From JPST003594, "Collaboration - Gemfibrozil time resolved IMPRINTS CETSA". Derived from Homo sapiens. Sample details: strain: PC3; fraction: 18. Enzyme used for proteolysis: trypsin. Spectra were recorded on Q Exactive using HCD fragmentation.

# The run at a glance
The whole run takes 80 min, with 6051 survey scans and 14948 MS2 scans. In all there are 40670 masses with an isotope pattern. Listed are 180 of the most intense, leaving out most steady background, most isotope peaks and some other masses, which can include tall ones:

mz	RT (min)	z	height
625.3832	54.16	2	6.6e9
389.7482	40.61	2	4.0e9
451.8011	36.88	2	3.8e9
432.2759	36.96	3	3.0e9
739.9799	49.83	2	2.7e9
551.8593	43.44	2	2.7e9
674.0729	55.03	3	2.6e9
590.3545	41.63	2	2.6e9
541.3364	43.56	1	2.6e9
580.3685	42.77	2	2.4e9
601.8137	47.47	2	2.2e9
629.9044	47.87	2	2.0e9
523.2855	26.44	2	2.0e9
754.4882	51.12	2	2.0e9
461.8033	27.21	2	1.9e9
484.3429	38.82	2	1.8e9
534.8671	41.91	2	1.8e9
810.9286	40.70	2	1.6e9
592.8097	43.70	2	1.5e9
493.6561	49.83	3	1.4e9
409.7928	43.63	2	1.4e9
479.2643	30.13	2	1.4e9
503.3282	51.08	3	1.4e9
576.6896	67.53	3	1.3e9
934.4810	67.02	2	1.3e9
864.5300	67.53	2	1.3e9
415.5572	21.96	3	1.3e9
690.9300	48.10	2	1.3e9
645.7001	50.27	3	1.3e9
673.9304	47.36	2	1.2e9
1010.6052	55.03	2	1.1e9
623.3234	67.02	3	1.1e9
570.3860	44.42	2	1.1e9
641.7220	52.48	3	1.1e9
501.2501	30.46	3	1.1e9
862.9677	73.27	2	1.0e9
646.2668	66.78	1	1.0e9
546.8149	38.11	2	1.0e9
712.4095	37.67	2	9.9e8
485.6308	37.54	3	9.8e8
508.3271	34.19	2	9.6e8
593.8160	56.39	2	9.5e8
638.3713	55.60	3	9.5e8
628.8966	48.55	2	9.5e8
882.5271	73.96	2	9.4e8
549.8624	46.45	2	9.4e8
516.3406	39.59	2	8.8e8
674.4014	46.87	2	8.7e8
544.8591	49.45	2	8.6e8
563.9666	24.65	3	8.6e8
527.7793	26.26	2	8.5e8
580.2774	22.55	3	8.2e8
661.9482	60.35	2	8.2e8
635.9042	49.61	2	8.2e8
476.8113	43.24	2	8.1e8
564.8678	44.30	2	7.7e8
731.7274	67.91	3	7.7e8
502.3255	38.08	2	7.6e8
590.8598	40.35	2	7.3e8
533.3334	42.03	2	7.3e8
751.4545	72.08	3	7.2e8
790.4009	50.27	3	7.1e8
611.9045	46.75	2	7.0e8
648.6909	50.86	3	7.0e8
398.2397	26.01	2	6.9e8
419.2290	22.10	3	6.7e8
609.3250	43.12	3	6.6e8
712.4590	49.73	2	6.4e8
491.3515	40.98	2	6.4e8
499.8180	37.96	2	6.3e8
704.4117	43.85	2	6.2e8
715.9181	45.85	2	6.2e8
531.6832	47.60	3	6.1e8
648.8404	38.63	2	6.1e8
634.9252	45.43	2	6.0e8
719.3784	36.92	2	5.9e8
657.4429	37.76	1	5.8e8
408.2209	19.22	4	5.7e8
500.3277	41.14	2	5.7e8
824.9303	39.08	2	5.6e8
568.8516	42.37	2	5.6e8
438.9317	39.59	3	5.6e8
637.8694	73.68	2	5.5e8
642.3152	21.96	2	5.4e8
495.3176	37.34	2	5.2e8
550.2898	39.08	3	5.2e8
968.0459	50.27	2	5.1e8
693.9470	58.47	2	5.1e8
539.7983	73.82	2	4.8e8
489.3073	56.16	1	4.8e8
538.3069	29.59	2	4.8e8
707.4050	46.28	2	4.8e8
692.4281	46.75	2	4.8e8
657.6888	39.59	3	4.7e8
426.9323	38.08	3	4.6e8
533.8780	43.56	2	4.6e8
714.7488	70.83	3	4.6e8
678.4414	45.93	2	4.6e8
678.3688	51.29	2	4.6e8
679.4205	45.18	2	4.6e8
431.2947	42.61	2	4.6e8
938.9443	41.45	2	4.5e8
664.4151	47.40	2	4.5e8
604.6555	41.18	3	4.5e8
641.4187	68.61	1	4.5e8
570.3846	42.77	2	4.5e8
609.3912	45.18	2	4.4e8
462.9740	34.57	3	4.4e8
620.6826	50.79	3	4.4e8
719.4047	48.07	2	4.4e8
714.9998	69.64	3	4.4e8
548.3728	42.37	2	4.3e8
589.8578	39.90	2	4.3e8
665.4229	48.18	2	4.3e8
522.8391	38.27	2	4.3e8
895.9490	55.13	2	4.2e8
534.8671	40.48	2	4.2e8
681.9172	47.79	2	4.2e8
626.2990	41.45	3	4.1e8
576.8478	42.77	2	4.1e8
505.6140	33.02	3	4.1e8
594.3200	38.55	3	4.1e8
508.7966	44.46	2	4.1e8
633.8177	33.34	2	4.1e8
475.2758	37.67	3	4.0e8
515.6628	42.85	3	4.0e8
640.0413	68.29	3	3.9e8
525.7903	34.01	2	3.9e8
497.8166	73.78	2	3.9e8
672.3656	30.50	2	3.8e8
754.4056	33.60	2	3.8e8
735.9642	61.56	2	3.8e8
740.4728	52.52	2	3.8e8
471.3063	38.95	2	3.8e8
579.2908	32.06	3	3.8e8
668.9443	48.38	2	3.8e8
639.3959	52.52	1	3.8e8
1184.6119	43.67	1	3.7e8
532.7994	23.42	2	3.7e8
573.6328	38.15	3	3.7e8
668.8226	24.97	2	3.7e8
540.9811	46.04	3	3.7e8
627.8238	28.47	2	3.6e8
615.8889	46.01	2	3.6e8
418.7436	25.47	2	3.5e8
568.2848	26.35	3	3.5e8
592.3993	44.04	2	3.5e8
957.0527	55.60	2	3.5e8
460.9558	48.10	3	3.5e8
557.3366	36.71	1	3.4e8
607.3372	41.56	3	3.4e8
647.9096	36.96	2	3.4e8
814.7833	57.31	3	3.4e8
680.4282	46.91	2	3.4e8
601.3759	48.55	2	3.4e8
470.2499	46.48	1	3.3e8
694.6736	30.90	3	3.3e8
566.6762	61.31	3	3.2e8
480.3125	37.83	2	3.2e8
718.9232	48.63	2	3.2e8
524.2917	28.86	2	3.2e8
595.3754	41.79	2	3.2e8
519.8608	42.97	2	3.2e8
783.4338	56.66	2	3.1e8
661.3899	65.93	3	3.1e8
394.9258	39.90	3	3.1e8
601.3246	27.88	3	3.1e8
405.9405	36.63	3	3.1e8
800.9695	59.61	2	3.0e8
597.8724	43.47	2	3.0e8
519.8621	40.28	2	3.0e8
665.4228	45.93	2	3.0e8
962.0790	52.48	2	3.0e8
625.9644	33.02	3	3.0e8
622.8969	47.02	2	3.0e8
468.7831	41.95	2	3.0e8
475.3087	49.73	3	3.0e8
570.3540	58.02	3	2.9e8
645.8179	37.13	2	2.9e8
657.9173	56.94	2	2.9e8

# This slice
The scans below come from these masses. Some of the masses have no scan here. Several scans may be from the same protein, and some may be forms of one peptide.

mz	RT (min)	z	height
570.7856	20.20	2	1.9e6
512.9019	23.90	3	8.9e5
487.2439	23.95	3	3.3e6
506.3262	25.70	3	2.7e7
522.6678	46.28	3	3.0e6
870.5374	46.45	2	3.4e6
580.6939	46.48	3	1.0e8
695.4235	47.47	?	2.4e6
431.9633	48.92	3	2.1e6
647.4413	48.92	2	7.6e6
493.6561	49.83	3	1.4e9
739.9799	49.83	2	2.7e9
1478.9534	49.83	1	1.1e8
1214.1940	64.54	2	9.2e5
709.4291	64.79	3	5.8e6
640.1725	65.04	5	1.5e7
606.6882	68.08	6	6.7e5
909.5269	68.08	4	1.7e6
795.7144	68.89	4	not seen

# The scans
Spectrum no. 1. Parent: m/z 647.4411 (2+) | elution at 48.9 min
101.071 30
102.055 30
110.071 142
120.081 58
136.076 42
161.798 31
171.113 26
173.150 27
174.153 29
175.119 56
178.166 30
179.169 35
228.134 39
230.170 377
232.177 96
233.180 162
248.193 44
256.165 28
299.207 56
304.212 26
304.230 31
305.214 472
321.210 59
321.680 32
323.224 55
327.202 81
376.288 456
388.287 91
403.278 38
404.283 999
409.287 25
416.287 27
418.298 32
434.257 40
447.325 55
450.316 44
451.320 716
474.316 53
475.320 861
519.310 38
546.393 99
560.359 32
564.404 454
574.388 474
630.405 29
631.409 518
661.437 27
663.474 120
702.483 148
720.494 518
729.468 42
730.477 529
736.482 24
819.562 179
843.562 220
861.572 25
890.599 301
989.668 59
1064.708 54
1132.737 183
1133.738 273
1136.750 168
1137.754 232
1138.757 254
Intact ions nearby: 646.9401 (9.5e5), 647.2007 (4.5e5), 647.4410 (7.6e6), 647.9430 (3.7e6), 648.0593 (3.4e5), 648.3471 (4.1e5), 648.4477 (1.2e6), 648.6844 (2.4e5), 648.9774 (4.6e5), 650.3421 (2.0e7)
Hits:
- [+304.2071]-VAVGVIK[+304.2071] 99%
From: Elongation factor 1-alpha 2 (EEF1A2, Q05639) (or a close relative)
Peak annotations: 404.28 b_1, 475.32 b_2, 451.32 y_1, 730.48 b_5, 631.41 b_4, 720.49 y_4, 574.39 b_3, 305.21 intact tag, 376.29 a_1, 564.40 y_2, 890.60 y_6, 843.56 b_6, 819.56 y_5, 702.48 y_4-H2O, 663.47 y_3, 546.39 a_3, 327.20 internal AVGV, 447.33 a_2, 228.13 internal AVG, 256.17 internal VGV, 171.11 internal AV

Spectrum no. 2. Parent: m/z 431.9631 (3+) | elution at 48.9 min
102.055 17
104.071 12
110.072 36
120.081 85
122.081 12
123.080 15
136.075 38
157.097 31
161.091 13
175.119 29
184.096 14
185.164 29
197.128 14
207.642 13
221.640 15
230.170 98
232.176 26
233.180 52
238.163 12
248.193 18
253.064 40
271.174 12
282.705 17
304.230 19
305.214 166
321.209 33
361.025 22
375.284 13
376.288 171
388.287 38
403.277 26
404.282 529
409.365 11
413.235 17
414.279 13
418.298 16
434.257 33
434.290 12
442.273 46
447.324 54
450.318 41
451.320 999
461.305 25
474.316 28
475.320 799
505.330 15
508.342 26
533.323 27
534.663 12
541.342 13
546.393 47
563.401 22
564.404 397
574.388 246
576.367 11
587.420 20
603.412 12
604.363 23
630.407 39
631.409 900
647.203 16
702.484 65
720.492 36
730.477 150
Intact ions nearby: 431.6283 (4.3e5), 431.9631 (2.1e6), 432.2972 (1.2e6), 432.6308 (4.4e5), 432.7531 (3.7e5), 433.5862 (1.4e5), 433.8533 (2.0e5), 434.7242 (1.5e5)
The same neutral mass as scan 1, in a different charge state and at about the same time. The peaks in common include that scan's b_1, b_2, b_3, b_4, b_5, y_1, y_2 and y_4.
Hits:
- [+304.2071]-VAVGVIK[+304.2071] 99%
From: Elongation factor 1-alpha 2 (EEF1A2, Q05639) (or a close relative)
Peak annotations: 451.32 y_1, 631.41 b_4, 475.32 b_2, 404.28 b_1, 564.40 y_2, 574.39 b_3, 376.29 a_1, 305.21 intact tag, 730.48 b_5, 702.48 y_4-H2O, 447.32 a_2, 546.39 a_3, 720.49 y_4, 157.10 internal VG, 282.71 y_2++, 603.41 a_4, 434.29 y_1-NH3

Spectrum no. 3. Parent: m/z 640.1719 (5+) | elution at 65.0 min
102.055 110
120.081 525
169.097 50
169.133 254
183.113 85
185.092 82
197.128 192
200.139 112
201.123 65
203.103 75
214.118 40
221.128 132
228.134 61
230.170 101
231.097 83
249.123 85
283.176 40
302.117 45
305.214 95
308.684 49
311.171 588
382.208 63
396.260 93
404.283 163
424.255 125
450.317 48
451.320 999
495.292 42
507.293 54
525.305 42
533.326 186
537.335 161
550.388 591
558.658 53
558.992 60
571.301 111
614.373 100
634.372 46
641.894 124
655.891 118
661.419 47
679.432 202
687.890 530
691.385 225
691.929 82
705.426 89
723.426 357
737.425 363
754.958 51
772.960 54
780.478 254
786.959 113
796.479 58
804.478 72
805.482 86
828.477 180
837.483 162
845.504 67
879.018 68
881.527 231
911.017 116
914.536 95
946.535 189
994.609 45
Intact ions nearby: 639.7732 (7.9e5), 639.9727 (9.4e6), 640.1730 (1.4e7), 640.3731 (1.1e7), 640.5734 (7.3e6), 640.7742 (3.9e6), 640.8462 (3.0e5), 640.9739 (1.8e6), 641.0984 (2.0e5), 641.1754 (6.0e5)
Hits:
- [+304.2071]-VETGILRPGM[+15.9949]VVTFAPVNITTEVK[+304.2071] via the M+1 peak 95%
From: Elongation factor 1-alpha 2 (EEF1A2, Q05639)
Peak annotations: 451.32 y_1, 550.39 y_2, 311.17 internal PVN, 687.89 b_10++, 120.08 imm. F, 737.43 b_11++, 169.13 internal PV-CO, 780.48 y_4, 881.53 y_5, 679.43 y_3, 197.13 internal PV, 946.54 b_15++, 533.33 b_2, 828.48 b_13-H2O++, 404.28 b_1, 837.48 b_13++, 537.34 b_7++, 221.13 internal TF-CO, 424.26 internal PVNI, 911.02 b_14++, 786.96 b_12++, 200.14 internal NI-CO, 102.06 imm. E, 614.37 b_9++, 305.21 intact tag, 805.48 b_5 isotope, 183.11 internal VT-H2O, 249.12 internal TF, 231.10 internal ET, 185.09 internal TT-H2O, 203.10 internal TT, 804.48 b_5, 201.12 internal VT, 382.21 internal APVN, 228.13 internal NI, 169.10 internal AP, 661.42 y_3-H2O, 634.37 b_3, 994.61 y_6, 302.12 internal PGM[+15.9949], 525.31 internal PVNIT, 214.12 internal VN

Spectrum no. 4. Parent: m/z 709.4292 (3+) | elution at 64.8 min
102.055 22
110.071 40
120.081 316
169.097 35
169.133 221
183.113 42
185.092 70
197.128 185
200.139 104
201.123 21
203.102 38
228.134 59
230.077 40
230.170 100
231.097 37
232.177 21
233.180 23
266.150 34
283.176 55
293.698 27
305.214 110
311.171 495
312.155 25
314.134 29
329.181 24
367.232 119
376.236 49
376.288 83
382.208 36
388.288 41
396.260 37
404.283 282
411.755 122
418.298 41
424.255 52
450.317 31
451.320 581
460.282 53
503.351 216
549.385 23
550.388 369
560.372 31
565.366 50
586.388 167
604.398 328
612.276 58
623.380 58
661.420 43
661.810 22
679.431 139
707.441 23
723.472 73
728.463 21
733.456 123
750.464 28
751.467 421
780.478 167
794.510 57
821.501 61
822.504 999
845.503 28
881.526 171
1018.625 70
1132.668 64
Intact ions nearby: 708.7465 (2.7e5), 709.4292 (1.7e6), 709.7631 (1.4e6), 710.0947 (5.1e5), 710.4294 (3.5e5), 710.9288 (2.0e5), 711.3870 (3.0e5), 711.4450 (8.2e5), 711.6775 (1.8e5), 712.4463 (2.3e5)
Hits:
- [+304.2071]-VVTFAPVNITTEVK[+304.2071] 99%
From: Elongation factor 1-alpha 2 (EEF1A2, Q05639)
Peak annotations: 822.50 b_5, 451.32 y_1, 311.17 internal PVN, 751.47 b_4, 550.39 y_2, 604.40 b_3, 120.08 imm. F, 404.28 b_1, 169.13 internal PV-CO, 503.35 b_2, 197.13 internal PV, 881.53 y_5, 780.48 y_4, 586.39 b_3-H2O, 679.43 y_3, 733.46 b_4-H2O, 305.21 intact tag, 200.14 internal NI-CO, 376.29 a_1, 723.47 a_4, 185.09 internal TT-H2O, 1018.63 b_7, 1132.67 b_8, 228.13 internal NI, 794.51 a_5, 424.26 internal PVNI, 661.42 y_3-H2O, 183.11 internal VT-H2O, 203.10 internal TT, 231.10 internal TE, 382.21 internal APVN, 169.10 internal AP, 329.18 internal NIT, 102.06 imm. E, 201.12 internal VT

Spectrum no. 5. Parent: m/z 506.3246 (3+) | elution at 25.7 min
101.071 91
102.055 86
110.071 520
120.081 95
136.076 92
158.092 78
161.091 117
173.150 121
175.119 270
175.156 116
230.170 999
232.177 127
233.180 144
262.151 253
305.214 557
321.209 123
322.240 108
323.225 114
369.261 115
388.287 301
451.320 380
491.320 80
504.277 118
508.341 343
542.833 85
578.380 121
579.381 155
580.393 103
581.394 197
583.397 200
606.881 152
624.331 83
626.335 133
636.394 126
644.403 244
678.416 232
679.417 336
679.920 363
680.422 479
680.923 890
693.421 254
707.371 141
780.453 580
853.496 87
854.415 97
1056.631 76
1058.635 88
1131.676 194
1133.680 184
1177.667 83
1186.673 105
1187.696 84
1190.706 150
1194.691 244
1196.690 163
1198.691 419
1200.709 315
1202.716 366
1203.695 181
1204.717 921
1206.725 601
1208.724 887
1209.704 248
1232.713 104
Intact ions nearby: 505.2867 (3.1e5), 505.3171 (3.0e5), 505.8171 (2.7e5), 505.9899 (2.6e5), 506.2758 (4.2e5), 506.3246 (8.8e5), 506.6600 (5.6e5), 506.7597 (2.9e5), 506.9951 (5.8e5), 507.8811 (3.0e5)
Hits:
- [+304.2071]-K[+304.2071]SGGAGK[+304.2071] 90%
From: Elongation factor 1-alpha 2 (EEF1A2, Q05639)
Peak annotations: 780.45 y_6, 305.21 intact tag, 451.32 y_1, 508.34 y_2, 693.42 y_5, 579.38 y_3, 636.39 y_4, 369.26 b_1++, 491.32 y_2-NH3

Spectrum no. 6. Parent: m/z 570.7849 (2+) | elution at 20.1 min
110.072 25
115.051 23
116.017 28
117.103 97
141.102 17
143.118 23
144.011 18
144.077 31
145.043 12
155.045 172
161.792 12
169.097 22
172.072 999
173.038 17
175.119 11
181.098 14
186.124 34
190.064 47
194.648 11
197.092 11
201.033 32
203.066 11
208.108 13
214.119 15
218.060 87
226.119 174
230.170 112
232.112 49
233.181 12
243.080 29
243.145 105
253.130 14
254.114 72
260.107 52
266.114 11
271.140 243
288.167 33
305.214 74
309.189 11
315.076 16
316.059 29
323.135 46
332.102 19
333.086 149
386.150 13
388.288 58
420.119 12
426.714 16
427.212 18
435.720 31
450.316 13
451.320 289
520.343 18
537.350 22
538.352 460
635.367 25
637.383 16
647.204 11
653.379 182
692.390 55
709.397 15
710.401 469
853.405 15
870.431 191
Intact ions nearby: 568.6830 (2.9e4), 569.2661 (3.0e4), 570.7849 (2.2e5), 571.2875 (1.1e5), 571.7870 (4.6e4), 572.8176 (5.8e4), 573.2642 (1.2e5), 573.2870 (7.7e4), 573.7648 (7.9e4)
Hits:
- GNVC[+57.0215]GDSK[+304.2071] 99%
From: Elongation factor 1-alpha 2 (EEF1A2, Q05639)
Peak annotations: 172.07 b_2, 710.40 y_4, 538.35 y_2, 451.32 y_1, 271.14 b_3, 870.43 y_5, 653.38 y_3, 155.05 b_2-NH3, 333.09 internal C[+57.0215]GD, 243.15 a_3, 218.06 internal C[+57.0215]G, 305.21 intact tag, 254.11 b_3-NH3, 692.39 y_4-H2O, 260.11 internal VC[+57.0215], 232.11 internal VC[+57.0215]-CO, 190.06 internal C[+57.0215]G-CO, 186.12 internal NV-CO, 435.72 y_5++, 144.08 a_2, 635.37 y_3-H2O, 520.34 y_2-H2O, 426.71 y_5-H2O++, 214.12 internal NV, 853.41 y_5-NH3, 253.13 b_3-H2O, 420.12 internal C[+57.0215]GDS, 203.07 internal DS

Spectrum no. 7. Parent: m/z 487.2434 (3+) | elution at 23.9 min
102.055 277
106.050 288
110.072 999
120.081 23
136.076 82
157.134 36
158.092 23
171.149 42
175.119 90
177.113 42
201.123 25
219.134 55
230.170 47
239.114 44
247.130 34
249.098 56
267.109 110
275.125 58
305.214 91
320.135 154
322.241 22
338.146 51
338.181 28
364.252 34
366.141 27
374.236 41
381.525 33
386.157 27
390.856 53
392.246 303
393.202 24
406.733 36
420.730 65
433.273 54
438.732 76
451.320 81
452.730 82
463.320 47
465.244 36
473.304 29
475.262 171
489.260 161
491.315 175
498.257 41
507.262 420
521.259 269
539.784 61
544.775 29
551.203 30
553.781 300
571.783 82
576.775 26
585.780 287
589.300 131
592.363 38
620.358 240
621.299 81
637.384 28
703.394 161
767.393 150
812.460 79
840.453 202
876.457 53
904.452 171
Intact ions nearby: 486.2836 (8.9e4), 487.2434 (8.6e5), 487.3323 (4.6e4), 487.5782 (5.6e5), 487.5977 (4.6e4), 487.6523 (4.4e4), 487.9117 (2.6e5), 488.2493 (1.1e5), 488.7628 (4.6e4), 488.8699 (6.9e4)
Hits:
- [+304.2071]-SVEM[+15.9949]HHEALS 99%
From: Elongation factor 1-alpha 2 (EEF1A2, Q05639) (or a close relative)
Peak annotations: 110.07 imm. H, 392.25 b_1, 106.05 y_1, 585.78 b_7++, 102.06 imm. E, 521.26 b_6++, 620.36 b_3, 840.45 b_5-CH4SO, 491.32 b_2, 904.45 b_5, 703.39 b_4-CH4SO, 320.14 internal HEA-H2O, 767.39 b_4, 267.11 internal HE, 305.21 intact tag, 452.73 b_5++, 621.30 b_8++, 275.13 internal HH, 249.10 internal HE-H2O, 219.13 y_2, 876.46 a_5, 338.15 internal HEA, 463.32 a_2, 239.11 internal HE-CO, 592.36 a_3, 247.13 internal HH-CO, 364.25 a_1, 551.20 internal EM[+15.9949]HH, 473.30 b_2-H2O, 576.78 b_7-H2O++, 201.12 y_2-H2O

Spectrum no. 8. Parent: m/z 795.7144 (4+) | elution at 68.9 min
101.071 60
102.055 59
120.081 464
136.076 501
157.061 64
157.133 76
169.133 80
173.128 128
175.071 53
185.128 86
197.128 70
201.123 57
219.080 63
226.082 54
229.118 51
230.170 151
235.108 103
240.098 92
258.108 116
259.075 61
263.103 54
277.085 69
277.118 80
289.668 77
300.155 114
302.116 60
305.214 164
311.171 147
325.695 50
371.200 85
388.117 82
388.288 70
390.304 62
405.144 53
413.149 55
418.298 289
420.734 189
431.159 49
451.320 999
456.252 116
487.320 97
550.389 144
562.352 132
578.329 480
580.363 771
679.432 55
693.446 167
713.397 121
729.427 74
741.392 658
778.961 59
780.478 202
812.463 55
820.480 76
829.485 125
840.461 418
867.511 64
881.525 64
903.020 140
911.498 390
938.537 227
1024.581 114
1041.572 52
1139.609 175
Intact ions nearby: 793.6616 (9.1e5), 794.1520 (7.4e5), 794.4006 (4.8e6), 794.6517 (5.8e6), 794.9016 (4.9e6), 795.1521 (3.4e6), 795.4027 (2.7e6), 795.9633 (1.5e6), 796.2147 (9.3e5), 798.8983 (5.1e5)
Relative to scan 4, the neutral mass is about 1053.56 Da heavier. The peaks in common include that scan's y_1, y_2, y_3, y_4 and y_5.
Hits:
- [+304.2071]-VETGILRPGMVVTFAPVNITTEVK[+304.2071] 90%
From: Elongation factor 1-alpha 2 (EEF1A2, Q05639)
Peak annotations: 451.32 y_1, 120.08 imm. F, 938.54 b_15++, 780.48 y_4, 305.21 intact tag, 311.17 internal PVN, 550.39 y_2, 903.02 b_14++, 829.49 b_13++, 820.48 b_13-H2O++, 729.43 b_11++, 881.53 y_5, 102.06 imm. E, 778.96 b_12++, 812.46 y_12++, 679.43 y_3

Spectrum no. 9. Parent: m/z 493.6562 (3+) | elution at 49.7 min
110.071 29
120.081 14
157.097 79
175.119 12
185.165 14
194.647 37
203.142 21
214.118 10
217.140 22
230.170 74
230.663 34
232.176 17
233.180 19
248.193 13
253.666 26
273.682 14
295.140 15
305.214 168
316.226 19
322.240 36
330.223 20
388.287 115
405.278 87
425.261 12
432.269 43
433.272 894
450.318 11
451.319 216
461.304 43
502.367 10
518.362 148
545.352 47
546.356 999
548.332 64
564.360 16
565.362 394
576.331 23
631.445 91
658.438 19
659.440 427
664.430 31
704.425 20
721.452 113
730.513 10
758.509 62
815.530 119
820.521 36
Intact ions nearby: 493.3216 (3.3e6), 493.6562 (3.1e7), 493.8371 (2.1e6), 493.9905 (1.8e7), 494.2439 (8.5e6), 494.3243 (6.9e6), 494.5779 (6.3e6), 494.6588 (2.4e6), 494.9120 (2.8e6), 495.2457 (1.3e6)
Hits:
- [+304.2071]-QLIVGVNK[+304.2071] 95%
From: Elongation factor 1-alpha 2 (EEF1A2, Q05639) (or a close relative)
Peak annotations: 546.36 b_2, 433.27 b_1, 659.44 b_3, 565.36 y_2, 451.32 y_1, 305.21 intact tag, 518.36 a_2, 815.53 b_5, 721.45 y_4, 631.45 a_3, 405.28 a_1, 157.10 internal VG, 548.33 y_2-NH3, 758.51 b_4, 820.52 y_5, 664.43 y_3, 704.43 y_4-NH3, 730.51 a_4, 214.12 internal VN

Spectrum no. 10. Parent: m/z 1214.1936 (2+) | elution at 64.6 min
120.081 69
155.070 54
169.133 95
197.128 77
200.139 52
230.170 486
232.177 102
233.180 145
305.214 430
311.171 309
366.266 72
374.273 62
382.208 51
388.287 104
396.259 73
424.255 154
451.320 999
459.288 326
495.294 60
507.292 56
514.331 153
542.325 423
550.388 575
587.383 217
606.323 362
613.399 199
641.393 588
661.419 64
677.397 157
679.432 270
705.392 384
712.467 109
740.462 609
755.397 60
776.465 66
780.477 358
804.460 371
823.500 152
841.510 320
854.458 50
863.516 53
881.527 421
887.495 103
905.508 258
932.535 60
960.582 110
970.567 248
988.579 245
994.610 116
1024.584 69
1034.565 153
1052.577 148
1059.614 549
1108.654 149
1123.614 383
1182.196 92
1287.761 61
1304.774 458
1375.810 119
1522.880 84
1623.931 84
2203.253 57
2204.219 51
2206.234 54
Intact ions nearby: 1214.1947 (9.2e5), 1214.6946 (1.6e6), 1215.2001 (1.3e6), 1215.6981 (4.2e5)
Relative to scan 4, the neutral mass is about 301.11 Da heavier. Recurring here: scan 4's y_1, y_2, y_3, y_4 and y_5. Moved by the same mass: scan 4's b_1 to 705.39 (b_4 here), b_2 to 804.46 (b_5 here), b_3 to 905.51 (b_6 here), b_4 to 1052.58 (b_7 here), b_5 to 1123.61 (b_8 here).
Hits:
- [+304.2071]-PGM[+15.9949]VVTFAPVNITTEVK[+304.2071] 98%
From: Elongation factor 1-alpha 2 (EEF1A2, Q05639)
Peak annotations: 451.32 y_1, 740.46 b_5-CH4SO, 641.39 b_4-CH4SO, 550.39 y_2, 1059.61 b_8-CH4SO, 1304.77 y_9, 305.21 intact tag, 542.33 b_3-CH4SO, 881.53 y_5, 705.39 b_4, 1123.61 b_8, 804.46 b_5, 606.32 b_3, 780.48 y_4, 459.29 b_2, 841.51 b_6-CH4SO, 311.17 internal PVN, 679.43 y_3, 905.51 b_6, 988.58 b_7-CH4SO, 677.40 a_4, 424.26 internal PVNI, 1034.57 b_7-H2O, 1108.65 y_7, 1052.58 b_7, 1375.81 y_10, 994.61 y_6, 887.50 b_6-H2O, 169.13 internal PV-CO, 1182.20 prec-CH4SO++, 1623.93 y_12, 1522.88 y_11, 197.13 internal PV, 1024.58 a_7, 120.08 imm. F, 776.47 a_5, 661.42 y_3-H2O, 374.27 a_1, 863.52 y_5-H2O, 382.21 internal APVN

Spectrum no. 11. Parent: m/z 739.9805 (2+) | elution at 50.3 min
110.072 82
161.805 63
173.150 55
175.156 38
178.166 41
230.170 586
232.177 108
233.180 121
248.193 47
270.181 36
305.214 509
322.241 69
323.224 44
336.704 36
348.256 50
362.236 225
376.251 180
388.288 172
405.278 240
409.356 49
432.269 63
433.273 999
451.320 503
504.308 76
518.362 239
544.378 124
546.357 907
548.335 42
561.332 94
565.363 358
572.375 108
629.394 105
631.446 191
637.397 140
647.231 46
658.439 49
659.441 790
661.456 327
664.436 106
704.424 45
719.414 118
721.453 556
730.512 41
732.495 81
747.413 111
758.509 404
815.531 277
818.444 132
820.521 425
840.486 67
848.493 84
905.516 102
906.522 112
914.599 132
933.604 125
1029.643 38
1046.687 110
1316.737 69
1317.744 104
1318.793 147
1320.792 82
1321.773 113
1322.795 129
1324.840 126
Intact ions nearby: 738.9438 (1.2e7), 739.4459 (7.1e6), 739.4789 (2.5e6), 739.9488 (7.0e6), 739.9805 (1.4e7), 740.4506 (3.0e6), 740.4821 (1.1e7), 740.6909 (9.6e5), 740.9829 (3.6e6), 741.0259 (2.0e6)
Same neutral mass as scan 9, in a different charge state. Recurring here: scan 9's b_3, b_4, b_5, y_1, y_2, y_3, y_4 and y_5.
Hits:
- [+304.2071]-QLIVGVNK[+304.2071] 95%
From: Elongation factor 1-alpha 2 (EEF1A2, Q05639) (or a close relative)
Peak annotations: 433.27 b_1, 546.36 b_2, 659.44 b_3, 721.45 y_4, 305.21 intact tag, 451.32 y_1, 820.52 y_5, 758.51 b_4, 565.36 y_2, 815.53 b_5, 405.28 a_1, 518.36 a_2, 631.45 a_3, 914.60 b_6, 933.60 y_6, 1046.69 y_7, 664.44 y_3, 704.42 y_4-NH3, 548.34 y_2-NH3, 730.51 a_4, 270.18 internal IVG
Probable second peptide in the scan: [+304.2071]-GPLGPNWK[+304.2071] (2+, m/z 738.94): 572.38 b_3, 629.39 b_4, 637.40 y_2, 840.49 b_6, 848.49 y_4, 905.52 y_5

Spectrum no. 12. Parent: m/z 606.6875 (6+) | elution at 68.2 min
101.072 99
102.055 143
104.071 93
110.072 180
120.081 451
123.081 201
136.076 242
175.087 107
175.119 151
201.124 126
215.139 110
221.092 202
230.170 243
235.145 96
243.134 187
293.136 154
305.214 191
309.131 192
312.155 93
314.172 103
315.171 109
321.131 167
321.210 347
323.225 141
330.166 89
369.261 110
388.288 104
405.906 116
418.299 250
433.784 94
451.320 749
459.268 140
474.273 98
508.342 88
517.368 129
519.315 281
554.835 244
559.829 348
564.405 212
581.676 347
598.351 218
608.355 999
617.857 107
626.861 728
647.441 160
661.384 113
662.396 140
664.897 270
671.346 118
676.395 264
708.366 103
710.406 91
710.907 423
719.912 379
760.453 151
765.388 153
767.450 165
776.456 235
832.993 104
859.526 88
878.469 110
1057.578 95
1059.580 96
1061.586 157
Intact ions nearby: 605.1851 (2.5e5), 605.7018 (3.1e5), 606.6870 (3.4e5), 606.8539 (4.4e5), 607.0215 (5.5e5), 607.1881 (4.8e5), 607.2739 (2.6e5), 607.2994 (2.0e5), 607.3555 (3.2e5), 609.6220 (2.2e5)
Hits:
- [+304.2071]-K[+304.2071]EGNASGVSLLEALDTILPPTRPTDK[+304.2071] 99%
From: Elongation factor 1-alpha 2 (EEF1A2, Q05639)
Peak annotations: 608.36 y_8++, 451.32 y_1, 626.86 b_7++, 710.91 b_9-H2O++, 719.91 b_9++, 559.83 y_7++, 519.32 b_4++, 664.90 y_9++, 676.40 b_8++, 554.84 b_5++, 776.46 b_10++, 598.35 b_6++, 305.21 intact tag, 243.13 internal LE, 767.45 b_10-H2O++, 102.06 imm. E, 201.12 internal SL, 405.91 y_8+++, 215.14 internal TI, 369.26 b_1++, 617.86 b_7-H2O++, 832.99 b_11++, 314.17 internal LEA, 433.78 b_2++, 312.16 internal LDT-H2O, 330.17 internal LDT

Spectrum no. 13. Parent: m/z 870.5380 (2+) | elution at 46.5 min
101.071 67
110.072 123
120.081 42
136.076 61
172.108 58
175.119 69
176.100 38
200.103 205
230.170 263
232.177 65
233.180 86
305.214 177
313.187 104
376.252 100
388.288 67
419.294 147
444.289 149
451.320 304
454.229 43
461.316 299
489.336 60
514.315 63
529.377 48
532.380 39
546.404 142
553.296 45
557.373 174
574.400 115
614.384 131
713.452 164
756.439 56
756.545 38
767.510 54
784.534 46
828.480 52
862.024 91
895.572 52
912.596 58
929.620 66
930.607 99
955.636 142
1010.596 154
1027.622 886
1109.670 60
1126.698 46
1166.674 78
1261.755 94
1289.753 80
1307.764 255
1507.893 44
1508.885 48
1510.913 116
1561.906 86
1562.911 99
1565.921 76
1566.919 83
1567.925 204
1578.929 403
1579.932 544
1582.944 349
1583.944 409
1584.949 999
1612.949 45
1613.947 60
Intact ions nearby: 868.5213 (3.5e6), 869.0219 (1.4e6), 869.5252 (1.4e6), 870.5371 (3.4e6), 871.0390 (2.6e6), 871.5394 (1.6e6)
Hits:
- [+304.2071]-RLPLQDVYK[+304.2071] 99%
From: Elongation factor 1-alpha 2 (EEF1A2, Q05639) (or a close relative)
Peak annotations: 1027.62 b_6, 451.32 y_1, 461.32 b_1, 305.21 intact tag, 557.37 b_2-NH3, 713.45 y_3, 1010.60 b_6-NH3, 546.40 a_2, 614.38 y_2, 574.40 b_2, 1261.76 y_8-H2O, 862.02 prec-NH3++, 1289.75 b_8, 1166.67 y_7, 101.07 imm. Q, 514.32 b_6++, 136.08 imm. Y, 1109.67 b_7-NH3, 912.60 b_5, 767.51 b_4-NH3, 895.57 b_5-NH3, 828.48 y_4, 1126.70 b_7, 784.53 b_4, 553.30 internal PLQDV, 454.23 internal PLQD, 756.55 a_4

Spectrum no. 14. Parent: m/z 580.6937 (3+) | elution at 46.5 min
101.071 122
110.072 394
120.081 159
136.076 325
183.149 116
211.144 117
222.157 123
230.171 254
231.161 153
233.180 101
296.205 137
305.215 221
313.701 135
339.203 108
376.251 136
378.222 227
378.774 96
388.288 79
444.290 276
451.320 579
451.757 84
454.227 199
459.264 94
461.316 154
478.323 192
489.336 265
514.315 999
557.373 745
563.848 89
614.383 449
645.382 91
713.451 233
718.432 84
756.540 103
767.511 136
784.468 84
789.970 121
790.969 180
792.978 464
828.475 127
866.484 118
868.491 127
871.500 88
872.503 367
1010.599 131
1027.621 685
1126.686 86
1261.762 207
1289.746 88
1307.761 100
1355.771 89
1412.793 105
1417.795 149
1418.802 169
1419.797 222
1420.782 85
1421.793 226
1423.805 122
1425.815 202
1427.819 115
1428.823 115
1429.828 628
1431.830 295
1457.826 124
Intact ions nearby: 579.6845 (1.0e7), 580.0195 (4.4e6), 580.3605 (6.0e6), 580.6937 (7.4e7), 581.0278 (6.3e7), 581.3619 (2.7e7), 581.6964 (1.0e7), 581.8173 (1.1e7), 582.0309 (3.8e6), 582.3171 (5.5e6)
The same neutral mass as scan 13, at another charge and at about the same time. Recurring here: scan 13's b_6, b_6++, b_7, b_8, y_1, y_2, y_3 and y_4.
Hits:
- [+304.2071]-RLPLQDVYK[+304.2071] 99%
From: Elongation factor 1-alpha 2 (EEF1A2, Q05639) (or a close relative)
Peak annotations: 514.32 b_6++, 557.37 b_2-NH3, 1027.62 b_6, 451.32 y_1, 614.38 y_2, 136.08 imm. Y, 713.45 y_3, 305.22 intact tag, 1261.76 a_8, 454.23 internal PLQD, 461.32 b_1, 231.16 b_1++, 767.51 b_4-NH3, 1010.60 b_6-NH3, 828.48 y_4, 101.07 imm. Q, 339.20 internal PLQ, 645.38 b_8++, 563.85 b_7++, 1289.75 b_8, 1126.69 b_7

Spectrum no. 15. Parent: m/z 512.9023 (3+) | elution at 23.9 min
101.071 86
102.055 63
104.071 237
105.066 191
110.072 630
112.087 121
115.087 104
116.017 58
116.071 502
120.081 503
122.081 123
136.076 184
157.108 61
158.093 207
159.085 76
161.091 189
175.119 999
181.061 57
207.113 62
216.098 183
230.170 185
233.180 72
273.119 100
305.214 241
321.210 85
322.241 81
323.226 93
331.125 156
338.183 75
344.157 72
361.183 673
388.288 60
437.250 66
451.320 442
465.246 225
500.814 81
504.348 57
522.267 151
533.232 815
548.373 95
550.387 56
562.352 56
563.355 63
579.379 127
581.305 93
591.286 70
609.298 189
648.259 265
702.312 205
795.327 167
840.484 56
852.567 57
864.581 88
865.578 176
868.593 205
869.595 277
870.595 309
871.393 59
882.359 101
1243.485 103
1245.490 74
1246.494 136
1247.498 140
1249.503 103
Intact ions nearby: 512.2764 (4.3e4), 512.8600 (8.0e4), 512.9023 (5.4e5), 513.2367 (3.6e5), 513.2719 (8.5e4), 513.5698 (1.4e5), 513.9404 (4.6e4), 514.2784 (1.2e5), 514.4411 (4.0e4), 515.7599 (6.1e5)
Hits: unidentified

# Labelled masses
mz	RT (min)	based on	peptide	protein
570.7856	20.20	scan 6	GNVC[+57.0215]GDSK[+304.2071]	EEF1A2
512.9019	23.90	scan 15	unknown	-
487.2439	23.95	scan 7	[+304.2071]-SVEM[+15.9949]HHEALS	EEF1A2 (or a close relative)
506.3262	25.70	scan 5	[+304.2071]-K[+304.2071]SGGAGK[+304.2071]	EEF1A2
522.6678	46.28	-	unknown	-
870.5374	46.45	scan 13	[+304.2071]-RLPLQDVYK[+304.2071]	EEF1A2 (or a close relative)
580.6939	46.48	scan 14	[+304.2071]-RLPLQDVYK[+304.2071]	EEF1A2 (or a close relative)
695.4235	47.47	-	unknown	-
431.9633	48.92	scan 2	[+304.2071]-VAVGVIK[+304.2071]	EEF1A2 (or a close relative)
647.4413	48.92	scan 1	[+304.2071]-VAVGVIK[+304.2071]	EEF1A2 (or a close relative)
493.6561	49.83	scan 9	[+304.2071]-QLIVGVNK[+304.2071]	EEF1A2 (or a close relative)
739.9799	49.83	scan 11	[+304.2071]-QLIVGVNK[+304.2071]	EEF1A2 (or a close relative)
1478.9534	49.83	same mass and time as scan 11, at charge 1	[+304.2071]-QLIVGVNK[+304.2071]	EEF1A2 (or a close relative)
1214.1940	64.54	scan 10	[+304.2071]-PGM[+15.9949]VVTFAPVNITTEVK[+304.2071]	EEF1A2
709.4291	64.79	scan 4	[+304.2071]-VVTFAPVNITTEVK[+304.2071]	EEF1A2
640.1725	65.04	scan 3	[+304.2071]-VETGILRPGM[+15.9949]VVTFAPVNITTEVK[+304.2071] via the M+1 peak	EEF1A2
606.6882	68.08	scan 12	[+304.2071]-K[+304.2071]EGNASGVSLLEALDTILPPTRPTDK[+304.2071]	EEF1A2
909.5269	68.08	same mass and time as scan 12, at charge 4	[+304.2071]-K[+304.2071]EGNASGVSLLEALDTILPPTRPTDK[+304.2071]	EEF1A2
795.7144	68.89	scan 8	[+304.2071]-VETGILRPGMVVTFAPVNITTEVK[+304.2071]	EEF1A2

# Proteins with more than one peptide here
- Scans 1, 2, 3, 4, 5, 6, 7, 8, 9, 10, 11, 12, 13 and 14: 10 peptides of Elongation factor 1-alpha 2 (EEF1A2, Q05639). These scans cover residues 147-154, 219-244, 247-255, 267-300, 323-330, 433-439 and 444-450 of its 463 residues. 4 of the peptides could also come from a close relative.